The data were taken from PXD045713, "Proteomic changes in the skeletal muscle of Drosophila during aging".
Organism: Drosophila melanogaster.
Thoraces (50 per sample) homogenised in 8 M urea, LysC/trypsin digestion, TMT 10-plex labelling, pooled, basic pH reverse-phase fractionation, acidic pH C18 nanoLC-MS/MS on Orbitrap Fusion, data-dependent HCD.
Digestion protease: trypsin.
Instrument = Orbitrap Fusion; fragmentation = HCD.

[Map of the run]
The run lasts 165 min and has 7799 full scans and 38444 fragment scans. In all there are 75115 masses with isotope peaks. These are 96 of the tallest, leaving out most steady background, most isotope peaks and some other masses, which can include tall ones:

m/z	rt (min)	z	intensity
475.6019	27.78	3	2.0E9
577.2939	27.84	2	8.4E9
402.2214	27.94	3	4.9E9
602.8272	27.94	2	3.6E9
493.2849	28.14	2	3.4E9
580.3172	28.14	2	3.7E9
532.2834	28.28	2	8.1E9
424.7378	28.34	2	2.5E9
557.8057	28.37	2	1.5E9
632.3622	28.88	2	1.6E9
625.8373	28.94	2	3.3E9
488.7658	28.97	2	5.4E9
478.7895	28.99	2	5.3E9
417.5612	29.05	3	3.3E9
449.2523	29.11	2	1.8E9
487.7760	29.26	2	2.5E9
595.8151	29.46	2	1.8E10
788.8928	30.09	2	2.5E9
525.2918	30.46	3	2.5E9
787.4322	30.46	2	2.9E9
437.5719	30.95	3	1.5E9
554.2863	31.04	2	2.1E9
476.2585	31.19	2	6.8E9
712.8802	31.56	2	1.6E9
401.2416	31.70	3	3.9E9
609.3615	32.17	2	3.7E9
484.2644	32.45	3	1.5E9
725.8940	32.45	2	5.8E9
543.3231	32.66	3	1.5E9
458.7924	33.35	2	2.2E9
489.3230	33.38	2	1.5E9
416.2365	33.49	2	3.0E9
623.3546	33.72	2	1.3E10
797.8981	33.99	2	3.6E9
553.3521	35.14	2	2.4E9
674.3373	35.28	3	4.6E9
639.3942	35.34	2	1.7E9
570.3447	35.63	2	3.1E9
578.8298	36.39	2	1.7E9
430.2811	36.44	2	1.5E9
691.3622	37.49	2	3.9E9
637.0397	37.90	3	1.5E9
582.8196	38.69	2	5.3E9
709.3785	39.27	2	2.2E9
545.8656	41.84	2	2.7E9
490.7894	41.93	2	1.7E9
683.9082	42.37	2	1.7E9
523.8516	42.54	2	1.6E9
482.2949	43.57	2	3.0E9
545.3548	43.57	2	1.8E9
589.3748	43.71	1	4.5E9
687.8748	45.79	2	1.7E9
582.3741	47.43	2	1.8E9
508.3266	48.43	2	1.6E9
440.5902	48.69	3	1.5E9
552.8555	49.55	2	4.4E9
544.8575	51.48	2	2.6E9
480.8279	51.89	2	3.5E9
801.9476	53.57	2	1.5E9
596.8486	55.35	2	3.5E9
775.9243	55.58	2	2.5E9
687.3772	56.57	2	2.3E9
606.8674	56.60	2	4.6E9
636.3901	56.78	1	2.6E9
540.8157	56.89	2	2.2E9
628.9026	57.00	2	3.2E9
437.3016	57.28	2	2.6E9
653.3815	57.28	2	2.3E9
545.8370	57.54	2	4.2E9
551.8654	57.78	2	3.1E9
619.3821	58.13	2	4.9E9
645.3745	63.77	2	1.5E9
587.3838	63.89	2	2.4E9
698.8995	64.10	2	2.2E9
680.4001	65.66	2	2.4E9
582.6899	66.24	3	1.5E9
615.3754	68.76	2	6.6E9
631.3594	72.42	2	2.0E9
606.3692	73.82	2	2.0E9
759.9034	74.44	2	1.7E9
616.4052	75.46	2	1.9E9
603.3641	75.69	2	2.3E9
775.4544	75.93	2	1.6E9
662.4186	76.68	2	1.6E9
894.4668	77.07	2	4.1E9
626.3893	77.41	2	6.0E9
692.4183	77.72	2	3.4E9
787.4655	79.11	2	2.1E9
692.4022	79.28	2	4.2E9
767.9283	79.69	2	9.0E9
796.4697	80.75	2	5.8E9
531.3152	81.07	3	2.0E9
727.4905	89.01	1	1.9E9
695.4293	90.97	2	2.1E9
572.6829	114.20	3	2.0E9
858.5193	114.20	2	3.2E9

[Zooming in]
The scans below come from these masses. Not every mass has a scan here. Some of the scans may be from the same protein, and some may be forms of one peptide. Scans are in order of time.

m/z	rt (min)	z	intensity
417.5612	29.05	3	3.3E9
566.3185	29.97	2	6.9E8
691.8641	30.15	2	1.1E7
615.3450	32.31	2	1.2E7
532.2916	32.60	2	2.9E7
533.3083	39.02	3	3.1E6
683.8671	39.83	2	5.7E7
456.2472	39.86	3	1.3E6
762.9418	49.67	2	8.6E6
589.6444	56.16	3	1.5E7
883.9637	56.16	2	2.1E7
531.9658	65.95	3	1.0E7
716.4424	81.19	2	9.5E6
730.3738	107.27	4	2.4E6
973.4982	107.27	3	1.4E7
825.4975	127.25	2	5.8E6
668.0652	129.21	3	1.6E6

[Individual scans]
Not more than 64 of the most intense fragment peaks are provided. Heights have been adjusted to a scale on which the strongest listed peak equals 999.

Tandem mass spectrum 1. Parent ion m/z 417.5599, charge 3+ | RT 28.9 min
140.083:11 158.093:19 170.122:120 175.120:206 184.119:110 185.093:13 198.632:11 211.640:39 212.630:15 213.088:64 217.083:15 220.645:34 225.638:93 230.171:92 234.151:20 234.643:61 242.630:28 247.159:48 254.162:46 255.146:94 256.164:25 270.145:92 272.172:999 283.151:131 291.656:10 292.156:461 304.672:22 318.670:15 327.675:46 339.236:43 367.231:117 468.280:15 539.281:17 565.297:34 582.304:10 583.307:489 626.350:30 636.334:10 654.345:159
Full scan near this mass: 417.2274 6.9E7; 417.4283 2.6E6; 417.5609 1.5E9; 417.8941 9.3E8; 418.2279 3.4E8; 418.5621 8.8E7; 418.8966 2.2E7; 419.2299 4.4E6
Sequences that fit:
1. (+229.16)-HTDAIPDPR: very strong
Labelled peaks: y1+ at 175.120, y2+ at 272.172, y4++ at 242.630, b1+ at 367.231, b1++ at 184.119, b2+ at 468.280, b2++ at 234.643, b3+ at 583.307, b3++ at 292.156, b4+ at 654.345, b4++ at 327.675, y1-NH3+ at 158.093, y2-H2O+ at 254.162, y2-NH3+ at 255.146, b2-H2O++ at 225.638, b3-H2O+ at 565.297, b3-H2O++ at 283.151, b4-H2O+ at 636.334, b4-H2O++ at 318.670, a1+ at 339.236, a4+ at 626.350, internal PD-CO at 185.093, internal PD at 213.088, internal TD at 217.083, whole tag at 230.171

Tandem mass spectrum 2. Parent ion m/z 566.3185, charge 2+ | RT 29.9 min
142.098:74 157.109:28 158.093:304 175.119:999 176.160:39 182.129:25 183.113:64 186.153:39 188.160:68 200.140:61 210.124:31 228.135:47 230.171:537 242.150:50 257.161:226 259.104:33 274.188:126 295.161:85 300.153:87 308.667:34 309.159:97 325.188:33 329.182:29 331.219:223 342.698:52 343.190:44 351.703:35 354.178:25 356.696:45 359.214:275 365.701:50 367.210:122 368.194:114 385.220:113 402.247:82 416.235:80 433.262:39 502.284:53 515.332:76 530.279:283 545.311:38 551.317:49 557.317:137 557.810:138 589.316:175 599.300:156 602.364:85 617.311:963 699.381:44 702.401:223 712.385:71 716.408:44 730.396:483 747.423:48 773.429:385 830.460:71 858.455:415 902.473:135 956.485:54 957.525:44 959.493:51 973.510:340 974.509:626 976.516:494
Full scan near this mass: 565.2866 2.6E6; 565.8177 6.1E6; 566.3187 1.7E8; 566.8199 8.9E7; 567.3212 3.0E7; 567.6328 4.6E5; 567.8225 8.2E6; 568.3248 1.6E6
Sequences that fit:
1. (+229.16)-EGNSIQVR: very strong
Labelled peaks: y1+ at 175.119, y2+ at 274.188, y3+ at 402.247, y4+ at 515.332, y5+ at 602.364, y6+ at 716.408, y7+ at 773.429, b1+ at 359.214, b2+ at 416.235, b3+ at 530.279, b4+ at 617.311, b5+ at 730.396, b6+ at 858.455, b7+ at 957.525, y1-H2O+ at 157.109, y1-NH3+ at 158.093, y2-NH3+ at 257.161, y3-NH3+ at 385.220, y6-NH3+ at 699.381, b4-H2O+ at 599.300, b5-H2O+ at 712.385, a1+ at 331.219, a3+ at 502.284, a4+ at 589.316, a5+ at 702.401, a6+ at 830.460, prec-H2O++ at 557.317, prec-NH3++ at 557.810, internal QV-CO at 200.140, internal QV at 228.135, internal IQ at 242.150, internal GNS at 259.104, internal SIQ at 329.182, whole tag at 230.171

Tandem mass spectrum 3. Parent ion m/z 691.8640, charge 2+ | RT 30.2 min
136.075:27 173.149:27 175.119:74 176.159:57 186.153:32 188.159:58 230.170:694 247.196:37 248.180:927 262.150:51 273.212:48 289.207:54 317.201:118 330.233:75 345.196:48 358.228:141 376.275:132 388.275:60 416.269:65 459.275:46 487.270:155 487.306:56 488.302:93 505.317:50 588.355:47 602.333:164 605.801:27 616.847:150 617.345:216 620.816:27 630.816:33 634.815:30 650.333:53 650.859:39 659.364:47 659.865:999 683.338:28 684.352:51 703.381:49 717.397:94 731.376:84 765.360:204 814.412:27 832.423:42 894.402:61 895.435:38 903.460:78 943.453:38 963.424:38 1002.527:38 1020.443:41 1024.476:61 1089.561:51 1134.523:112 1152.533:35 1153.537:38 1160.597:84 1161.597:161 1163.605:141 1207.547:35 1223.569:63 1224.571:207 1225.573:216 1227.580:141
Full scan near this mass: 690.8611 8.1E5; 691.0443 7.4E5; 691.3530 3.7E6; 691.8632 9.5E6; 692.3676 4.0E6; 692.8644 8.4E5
Sequences that fit:
1. (+229.16)-SVADEM(+15.99)EK(+229.16): strong
Labelled peaks: y1+ at 376.275, y2+ at 505.317, b1+ at 317.201, b2+ at 416.269, b3+ at 487.306, b4+ at 602.333, b5+ at 731.376, y3-CH4SO+ at 588.355, y4-CH4SO+ at 717.397, y5-CH4SO+ at 832.423, y6-CH4SO+ at 903.460, y7-CH4SO+ at 1002.527, b6-CH4SO+ at 814.412, b7-CH4SO+ at 943.453, a1+ at 289.207, a2+ at 388.275, a5+ at 703.381, prec-CH4SO++ at 659.865, whole tag at 230.170

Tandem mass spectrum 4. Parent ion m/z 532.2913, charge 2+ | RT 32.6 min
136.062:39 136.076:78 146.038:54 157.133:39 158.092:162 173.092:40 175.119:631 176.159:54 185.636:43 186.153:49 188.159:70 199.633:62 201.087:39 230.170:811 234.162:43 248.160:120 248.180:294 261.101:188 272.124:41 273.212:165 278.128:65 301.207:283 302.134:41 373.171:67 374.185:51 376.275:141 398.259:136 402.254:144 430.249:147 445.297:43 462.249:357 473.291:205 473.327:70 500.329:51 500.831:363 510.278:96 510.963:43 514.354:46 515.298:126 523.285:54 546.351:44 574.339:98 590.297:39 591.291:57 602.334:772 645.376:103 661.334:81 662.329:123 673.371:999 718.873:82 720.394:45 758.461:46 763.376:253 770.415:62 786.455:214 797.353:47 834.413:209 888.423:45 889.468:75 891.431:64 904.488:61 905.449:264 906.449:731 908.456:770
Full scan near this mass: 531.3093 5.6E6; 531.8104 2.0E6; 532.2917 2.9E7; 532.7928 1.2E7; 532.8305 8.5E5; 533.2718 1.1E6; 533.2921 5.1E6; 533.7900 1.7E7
Sequences that fit:
1. [+229.1629]-ATAEAICR: strong
Labelled peaks: y1+ at 175.119, y2+ at 278.128, y4+ at 462.249, y5+ at 591.291, y6+ at 662.329, y7+ at 763.376, b1+ at 301.207, b2+ at 402.254, b3+ at 473.291, b4+ at 602.334, b5+ at 673.371, b6+ at 786.455, b7+ at 889.468, y1-NH3+ at 158.092, y2-NH3+ at 261.101, y3-NH3+ at 374.185, a1+ at 273.212, a3+ at 445.297, a4+ at 574.339, a5+ at 645.376, a6+ at 758.461, prec-H2O++ at 523.285, internal TA at 173.092, internal AE at 201.087, internal AEA at 272.124, internal TAE at 302.134, internal TAEA at 373.171, whole tag at 230.170

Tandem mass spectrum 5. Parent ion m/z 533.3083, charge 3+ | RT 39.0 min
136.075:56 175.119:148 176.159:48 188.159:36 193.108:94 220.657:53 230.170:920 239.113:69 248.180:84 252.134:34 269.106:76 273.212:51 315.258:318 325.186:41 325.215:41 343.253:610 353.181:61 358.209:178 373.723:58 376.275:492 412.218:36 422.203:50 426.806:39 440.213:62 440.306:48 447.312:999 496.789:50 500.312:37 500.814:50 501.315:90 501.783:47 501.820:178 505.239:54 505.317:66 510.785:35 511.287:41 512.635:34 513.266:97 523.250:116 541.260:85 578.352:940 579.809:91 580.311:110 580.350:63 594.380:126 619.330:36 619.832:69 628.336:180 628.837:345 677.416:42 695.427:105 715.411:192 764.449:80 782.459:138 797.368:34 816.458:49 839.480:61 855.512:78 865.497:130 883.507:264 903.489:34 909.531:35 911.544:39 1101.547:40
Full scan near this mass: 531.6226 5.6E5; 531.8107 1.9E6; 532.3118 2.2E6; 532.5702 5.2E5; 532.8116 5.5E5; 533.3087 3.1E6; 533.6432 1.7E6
Sequences that fit:
1. (+229.16)-IPPGTSTHMAK(+229.16): very strong
Labelled peaks: y1+ at 376.275, y2+ at 447.312, y3+ at 578.352, y4+ at 715.411, y4++ at 358.209, y5+ at 816.458, y6+ at 903.489, y9++ at 579.809, y10++ at 628.336, b1+ at 343.253, b2+ at 440.306, b4+ at 594.380, b5+ at 695.427, b6+ at 782.459, b7+ at 883.507, b8++ at 510.785, y10-H2O++ at 619.330, b5-H2O+ at 677.416, b6-H2O+ at 764.449, b7-H2O+ at 865.497, b8-H2O++ at 501.783, a1+ at 315.258, a7+ at 855.512, internal TH at 239.113, internal PPG at 252.134, internal HM at 269.106, internal PPGT at 353.181, internal PPGTS at 440.213, internal PPGTST at 541.260, whole tag at 230.170, b8++ isotope at 511.287, y9++ isotope at 580.311

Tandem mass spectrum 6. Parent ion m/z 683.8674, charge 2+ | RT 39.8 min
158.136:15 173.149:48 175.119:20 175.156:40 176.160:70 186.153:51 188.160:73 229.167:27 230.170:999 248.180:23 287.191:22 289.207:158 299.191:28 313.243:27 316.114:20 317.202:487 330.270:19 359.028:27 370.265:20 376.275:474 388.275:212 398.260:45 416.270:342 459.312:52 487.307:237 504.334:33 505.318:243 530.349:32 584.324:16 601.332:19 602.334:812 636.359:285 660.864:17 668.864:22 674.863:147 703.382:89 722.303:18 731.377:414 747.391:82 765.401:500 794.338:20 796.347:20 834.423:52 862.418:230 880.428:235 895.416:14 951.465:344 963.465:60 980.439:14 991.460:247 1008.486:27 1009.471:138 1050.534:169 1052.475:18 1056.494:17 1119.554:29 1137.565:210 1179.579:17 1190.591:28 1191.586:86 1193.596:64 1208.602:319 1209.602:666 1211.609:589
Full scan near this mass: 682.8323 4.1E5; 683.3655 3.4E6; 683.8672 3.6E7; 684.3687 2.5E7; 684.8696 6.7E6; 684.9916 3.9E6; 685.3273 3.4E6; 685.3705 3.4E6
Compared with scan 3, this peptide measures about 15.99 Da lighter. The peaks in common include that scan's b1+, b2+, b3+, b4+, b5+, y1+ and y2+.
Sequences that fit:
1. (+229.16)-SVADEMEK(+229.16): very strong
Labelled peaks: y1+ at 376.275, y2+ at 505.318, y3+ at 636.359, y4+ at 765.401, y5+ at 880.428, y6+ at 951.465, y7+ at 1050.534, b1+ at 317.202, b2+ at 416.270, b3+ at 487.307, b4+ at 602.334, b5+ at 731.377, b6+ at 862.418, b7+ at 991.460, y4-H2O+ at 747.391, b2-H2O+ at 398.260, b4-H2O+ at 584.324, a1+ at 289.207, a2+ at 388.275, a3+ at 459.312, a5+ at 703.382, a6+ at 834.423, a7+ at 963.465, prec-H2O++ at 674.863, internal ADE at 316.114, whole tag at 230.170

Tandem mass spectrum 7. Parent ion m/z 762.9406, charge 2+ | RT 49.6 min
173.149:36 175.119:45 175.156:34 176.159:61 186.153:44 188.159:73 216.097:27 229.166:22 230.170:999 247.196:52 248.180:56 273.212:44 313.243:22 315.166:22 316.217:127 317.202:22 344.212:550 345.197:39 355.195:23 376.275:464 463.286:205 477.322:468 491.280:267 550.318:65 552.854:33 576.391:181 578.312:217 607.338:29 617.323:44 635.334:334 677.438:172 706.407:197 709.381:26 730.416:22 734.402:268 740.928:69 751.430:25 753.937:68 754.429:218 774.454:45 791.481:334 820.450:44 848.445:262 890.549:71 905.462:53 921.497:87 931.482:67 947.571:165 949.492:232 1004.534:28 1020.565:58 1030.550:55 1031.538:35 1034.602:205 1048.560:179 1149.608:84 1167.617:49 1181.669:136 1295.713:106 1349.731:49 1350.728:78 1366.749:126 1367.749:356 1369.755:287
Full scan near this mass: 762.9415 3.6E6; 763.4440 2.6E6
Sequences that fit:
1. (+229.16)-NFSGVNTVTK(+229.16): very strong
Labelled peaks: y1+ at 376.275, y2+ at 477.322, y3+ at 576.391, y4+ at 677.438, y5+ at 791.481, y6+ at 890.549, y7+ at 947.571, y8+ at 1034.602, y9+ at 1181.669, b1+ at 344.212, b2+ at 491.280, b3+ at 578.312, b4+ at 635.334, b5+ at 734.402, b6+ at 848.445, b7+ at 949.492, b8+ at 1048.560, b9+ at 1149.608, y5-NH3+ at 774.454, b4-H2O+ at 617.323, b7-H2O+ at 931.482, b8-H2O+ at 1030.550, b8-NH3+ at 1031.538, a1+ at 316.217, a2+ at 463.286, a3+ at 550.318, a4+ at 607.338, a5+ at 706.407, a6+ at 820.450, a7+ at 921.497, a8+ at 1020.565, prec-H2O++ at 753.937, prec-NH3++ at 754.429, internal NT at 216.097, internal VNT at 315.166, whole tag at 230.170

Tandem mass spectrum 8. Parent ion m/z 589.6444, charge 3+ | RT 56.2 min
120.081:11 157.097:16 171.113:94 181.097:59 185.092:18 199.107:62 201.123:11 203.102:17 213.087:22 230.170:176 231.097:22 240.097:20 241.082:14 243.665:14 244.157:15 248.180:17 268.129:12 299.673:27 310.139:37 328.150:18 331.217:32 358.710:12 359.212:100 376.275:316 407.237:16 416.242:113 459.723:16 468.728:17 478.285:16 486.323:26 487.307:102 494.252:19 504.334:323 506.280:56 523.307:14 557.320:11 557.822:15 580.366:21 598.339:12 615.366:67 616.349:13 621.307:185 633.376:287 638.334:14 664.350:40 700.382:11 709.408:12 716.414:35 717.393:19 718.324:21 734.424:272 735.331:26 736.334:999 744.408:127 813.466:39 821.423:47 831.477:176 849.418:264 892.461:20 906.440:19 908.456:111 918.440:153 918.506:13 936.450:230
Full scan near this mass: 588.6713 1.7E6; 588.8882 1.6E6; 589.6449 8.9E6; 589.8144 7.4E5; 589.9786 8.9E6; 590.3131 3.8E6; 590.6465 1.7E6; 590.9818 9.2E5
Sequences that fit:
1. (+229.16)-EFDDLSPTEQK(+229.16): very strong
Labelled peaks: y1+ at 376.275, y2+ at 504.334, y3+ at 633.376, y4+ at 734.424, y5+ at 831.477, y5++ at 416.242, y6+ at 918.506, b1+ at 359.212, b2+ at 506.280, b3+ at 621.307, b4+ at 736.334, b5+ at 849.418, b6+ at 936.450, y2-H2O+ at 486.323, y2-NH3+ at 487.307, y2-NH3++ at 244.157, y3-H2O+ at 615.366, y3-NH3+ at 616.349, y4-H2O+ at 716.414, y4-NH3+ at 717.393, y4-H2O++ at 358.710, y5-H2O+ at 813.466, y5-H2O++ at 407.237, b4-H2O+ at 718.324, b6-H2O+ at 918.440, a1+ at 331.217, a2+ at 478.285, a5+ at 821.423, a6+ at 908.456, internal SP-CO at 157.097, internal PT-CO at 171.113, internal PT-H2O at 181.097, internal SP at 185.092, internal PT at 199.107, internal LS at 201.123, internal TE-CO at 203.102, internal TE-H2O at 213.087, internal TE at 231.097, internal PTE-H2O at 310.139, internal PTE at 328.150, imm(F) at 120.081, whole tag at 230.170

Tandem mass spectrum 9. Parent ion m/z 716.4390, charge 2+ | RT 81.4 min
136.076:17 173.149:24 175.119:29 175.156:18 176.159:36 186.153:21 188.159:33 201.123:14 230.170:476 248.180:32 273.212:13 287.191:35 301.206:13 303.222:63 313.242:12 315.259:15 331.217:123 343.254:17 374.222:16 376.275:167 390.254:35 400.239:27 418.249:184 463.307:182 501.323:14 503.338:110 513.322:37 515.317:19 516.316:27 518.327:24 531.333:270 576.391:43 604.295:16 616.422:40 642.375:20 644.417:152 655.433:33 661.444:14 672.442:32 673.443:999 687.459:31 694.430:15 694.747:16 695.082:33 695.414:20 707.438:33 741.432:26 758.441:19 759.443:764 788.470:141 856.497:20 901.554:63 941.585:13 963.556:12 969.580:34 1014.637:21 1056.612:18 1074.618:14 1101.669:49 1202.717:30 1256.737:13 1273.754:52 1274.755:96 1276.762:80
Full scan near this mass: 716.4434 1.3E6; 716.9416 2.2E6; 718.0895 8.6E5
Sequences that fit:
1. (+229.16)-TSLIDPLSK(+229.16): strong
Labelled peaks: y1+ at 376.275, y2+ at 463.307, y3+ at 576.391, y4+ at 673.443, y5+ at 788.470, y6+ at 901.554, y7+ at 1014.637, y8+ at 1101.669, b1+ at 331.217, b2+ at 418.249, b3+ at 531.333, b4+ at 644.417, b5+ at 759.443, b6+ at 856.497, b7+ at 969.580, b8+ at 1056.612, y4-H2O+ at 655.433, b2-H2O+ at 400.239, b3-H2O+ at 513.322, b5-H2O+ at 741.432, a1+ at 303.222, a2+ at 390.254, a3+ at 503.338, a4+ at 616.422, a7+ at 941.585, prec-H2O++ at 707.438, internal SL at 201.123, whole tag at 230.170

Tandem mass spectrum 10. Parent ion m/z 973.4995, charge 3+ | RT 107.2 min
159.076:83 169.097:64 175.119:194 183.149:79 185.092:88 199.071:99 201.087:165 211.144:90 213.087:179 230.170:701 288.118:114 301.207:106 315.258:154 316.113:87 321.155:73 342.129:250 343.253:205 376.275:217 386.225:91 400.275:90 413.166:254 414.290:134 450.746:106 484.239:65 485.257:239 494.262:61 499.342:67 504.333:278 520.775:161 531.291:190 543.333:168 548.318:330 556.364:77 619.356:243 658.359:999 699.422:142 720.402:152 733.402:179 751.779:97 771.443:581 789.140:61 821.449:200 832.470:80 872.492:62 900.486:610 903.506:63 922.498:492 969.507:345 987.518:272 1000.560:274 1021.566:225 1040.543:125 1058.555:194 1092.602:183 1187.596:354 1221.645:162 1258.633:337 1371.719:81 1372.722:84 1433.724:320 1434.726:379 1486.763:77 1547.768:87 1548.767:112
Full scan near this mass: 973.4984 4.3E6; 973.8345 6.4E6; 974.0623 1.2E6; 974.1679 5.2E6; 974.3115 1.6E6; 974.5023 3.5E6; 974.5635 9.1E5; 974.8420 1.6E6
Sequences that fit:
1. (+229.16)-ALEDLESAEAINPDEAVTTTAPLYR: very strong
Labelled peaks: y1+ at 175.119, y4+ at 548.318, y5+ at 619.356, y6+ at 720.402, y7+ at 821.449, y8+ at 922.498, y9+ at 1021.566, y10+ at 1092.602, y11+ at 1221.645, y13+ at 1433.724, y14+ at 1547.768, b1+ at 301.207, b2+ at 414.290, b3+ at 543.333, b4+ at 658.359, b5+ at 771.443, b6+ at 900.486, b7+ at 987.518, b8+ at 1058.555, b9+ at 1187.596, b10+ at 1258.633, b11+ at 1371.719, y2-NH3+ at 321.155, y4-NH3+ at 531.291, b7-H2O+ at 969.507, b8-H2O+ at 1040.543, a6+ at 872.492, internal SA at 159.076, internal AP at 169.097, internal PL-CO at 183.149, internal PD-CO at 185.092, internal AE at 201.087, internal PL at 211.144, internal PD at 213.087, internal ESA at 288.118, internal DEA at 316.113, internal PDE at 342.129, internal PDEA at 413.166, whole tag at 230.170, b11+ isotope at 1372.722, y13+ isotope at 1434.726, y14+ isotope at 1548.767

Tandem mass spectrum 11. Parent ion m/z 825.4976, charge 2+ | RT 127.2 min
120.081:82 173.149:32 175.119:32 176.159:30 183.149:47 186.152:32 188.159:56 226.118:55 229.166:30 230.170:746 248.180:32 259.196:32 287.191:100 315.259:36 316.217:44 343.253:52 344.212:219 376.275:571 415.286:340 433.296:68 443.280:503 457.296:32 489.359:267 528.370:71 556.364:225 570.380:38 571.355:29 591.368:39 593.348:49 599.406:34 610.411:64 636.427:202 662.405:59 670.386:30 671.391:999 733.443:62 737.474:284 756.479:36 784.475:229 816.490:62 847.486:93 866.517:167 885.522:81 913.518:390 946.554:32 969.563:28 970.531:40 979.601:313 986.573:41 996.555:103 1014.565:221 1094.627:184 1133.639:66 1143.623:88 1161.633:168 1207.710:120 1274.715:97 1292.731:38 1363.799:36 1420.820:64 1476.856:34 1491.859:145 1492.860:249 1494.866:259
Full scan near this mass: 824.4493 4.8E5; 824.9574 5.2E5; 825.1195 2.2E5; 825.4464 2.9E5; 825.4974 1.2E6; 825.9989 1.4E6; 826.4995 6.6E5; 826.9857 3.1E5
Sequences that fit:
1. (+229.16)-GGVIDLETFLK(+229.16): very strong
Labelled peaks: y1+ at 376.275, y2+ at 489.359, y3+ at 636.427, y4+ at 737.474, y5+ at 866.517, y6+ at 979.601, y7+ at 1094.627, y8+ at 1207.710, y10+ at 1363.799, b1+ at 287.191, b2+ at 344.212, b3+ at 443.280, b4+ at 556.364, b5+ at 671.391, b6+ at 784.475, b7+ at 913.518, b8+ at 1014.565, b9+ at 1161.633, b10+ at 1274.715, b8-H2O+ at 996.555, b9-H2O+ at 1143.623, a1+ at 259.196, a2+ at 316.217, a3+ at 415.286, a4+ at 528.370, a6+ at 756.479, a7+ at 885.522, a8+ at 986.573, a9+ at 1133.639, prec-H2O++ at 816.490, imm(F) at 120.081, whole tag at 230.170

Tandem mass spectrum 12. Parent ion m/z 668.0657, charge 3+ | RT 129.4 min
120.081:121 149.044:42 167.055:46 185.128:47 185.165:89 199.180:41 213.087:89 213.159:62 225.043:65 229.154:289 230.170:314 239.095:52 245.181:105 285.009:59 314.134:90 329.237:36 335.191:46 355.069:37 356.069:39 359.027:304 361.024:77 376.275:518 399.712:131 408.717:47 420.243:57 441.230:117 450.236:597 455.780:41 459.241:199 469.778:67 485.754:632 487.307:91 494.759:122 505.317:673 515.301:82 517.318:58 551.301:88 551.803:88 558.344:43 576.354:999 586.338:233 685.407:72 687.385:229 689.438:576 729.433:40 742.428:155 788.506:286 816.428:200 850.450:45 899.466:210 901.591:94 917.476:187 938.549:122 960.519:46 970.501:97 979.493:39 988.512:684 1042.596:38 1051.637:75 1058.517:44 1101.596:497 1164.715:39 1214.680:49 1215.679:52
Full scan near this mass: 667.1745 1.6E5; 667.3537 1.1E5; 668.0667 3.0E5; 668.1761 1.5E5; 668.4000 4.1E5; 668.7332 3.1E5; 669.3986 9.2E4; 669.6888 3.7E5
Sequences that fit:
1. (+229.16)-VGEATETALIVLAEK(+229.16): very strong
Labelled peaks: y1+ at 376.275, y2+ at 505.317, y3+ at 576.354, y4+ at 689.438, y5+ at 788.506, y6+ at 901.591, b1+ at 329.237, b3+ at 515.301, b4+ at 586.338, b5+ at 687.385, b6+ at 816.428, b7+ at 917.476, b8+ at 988.512, b9+ at 1101.596, b10+ at 1214.680, y3-H2O+ at 558.344, b7-H2O+ at 899.466, b8-H2O+ at 970.501, a3+ at 487.307, a8+ at 960.519, internal AL at 185.128, internal IV-CO at 185.165, internal IV at 213.159, whole tag at 230.170, b10+ isotope at 1215.679

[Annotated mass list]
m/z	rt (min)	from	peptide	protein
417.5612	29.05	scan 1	(+229.16)-HTDAIPDPR	SERCA
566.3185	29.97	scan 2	(+229.16)-EGNSIQVR	Ilk
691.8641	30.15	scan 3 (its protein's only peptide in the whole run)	(+229.16)-SVADEM(+15.99)EK(+229.16)	l(3)72Dr (rests on one peptide)
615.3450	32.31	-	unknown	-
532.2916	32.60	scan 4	[+229.1629]-ATAEAICR	SERCA
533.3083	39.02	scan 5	(+229.16)-IPPGTSTHMAK(+229.16)	Ilk
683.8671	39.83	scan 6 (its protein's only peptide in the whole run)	(+229.16)-SVADEMEK(+229.16)	l(3)72Dr (rests on one peptide)
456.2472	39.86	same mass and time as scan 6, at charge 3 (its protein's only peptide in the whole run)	(+229.16)-SVADEMEK(+229.16)	l(3)72Dr (rests on one peptide)
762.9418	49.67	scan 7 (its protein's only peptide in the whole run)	(+229.16)-NFSGVNTVTK(+229.16)	Arp3 (rests on one peptide)
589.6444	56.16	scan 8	(+229.16)-EFDDLSPTEQK(+229.16)	SERCA
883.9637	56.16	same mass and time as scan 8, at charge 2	(+229.16)-EFDDLSPTEQK(+229.16)	SERCA
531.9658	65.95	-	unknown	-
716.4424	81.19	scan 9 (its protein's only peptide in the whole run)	(+229.16)-TSLIDPLSK(+229.16)	Uncharacterized protein, isoform A (Q9VRW2) (rests on one peptide)
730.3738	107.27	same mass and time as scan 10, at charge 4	(+229.16)-ALEDLESAEAINPDEAVTTTAPLYR	TSG101
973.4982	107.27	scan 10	(+229.16)-ALEDLESAEAINPDEAVTTTAPLYR	TSG101
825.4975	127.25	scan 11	(+229.16)-GGVIDLETFLK(+229.16)	TSG101
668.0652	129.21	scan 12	(+229.16)-VGEATETALIVLAEK(+229.16)	SERCA

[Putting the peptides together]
- Scans 1, 4, 8 and 12: 4 peptides of Calcium-transporting ATPase sarcoplasmic/endoplasmic reticulum type (SERCA, P22700). These scans cover residues 190-198, 437-451, 630-637 and 657-667 of its 1020 residues.
- Scans 2 and 5: 2 peptides of Integrin-linked kinase (Ilk, Q9NHC7). These scans cover residues 10-17 and 410-420 of its 448 residues.
- Scans 10 and 11: 2 peptides of Tumor suppressor protein 101 (TSG101, Q9VVA7). These scans cover residues 322-346 and 371-381 of its 408 residues.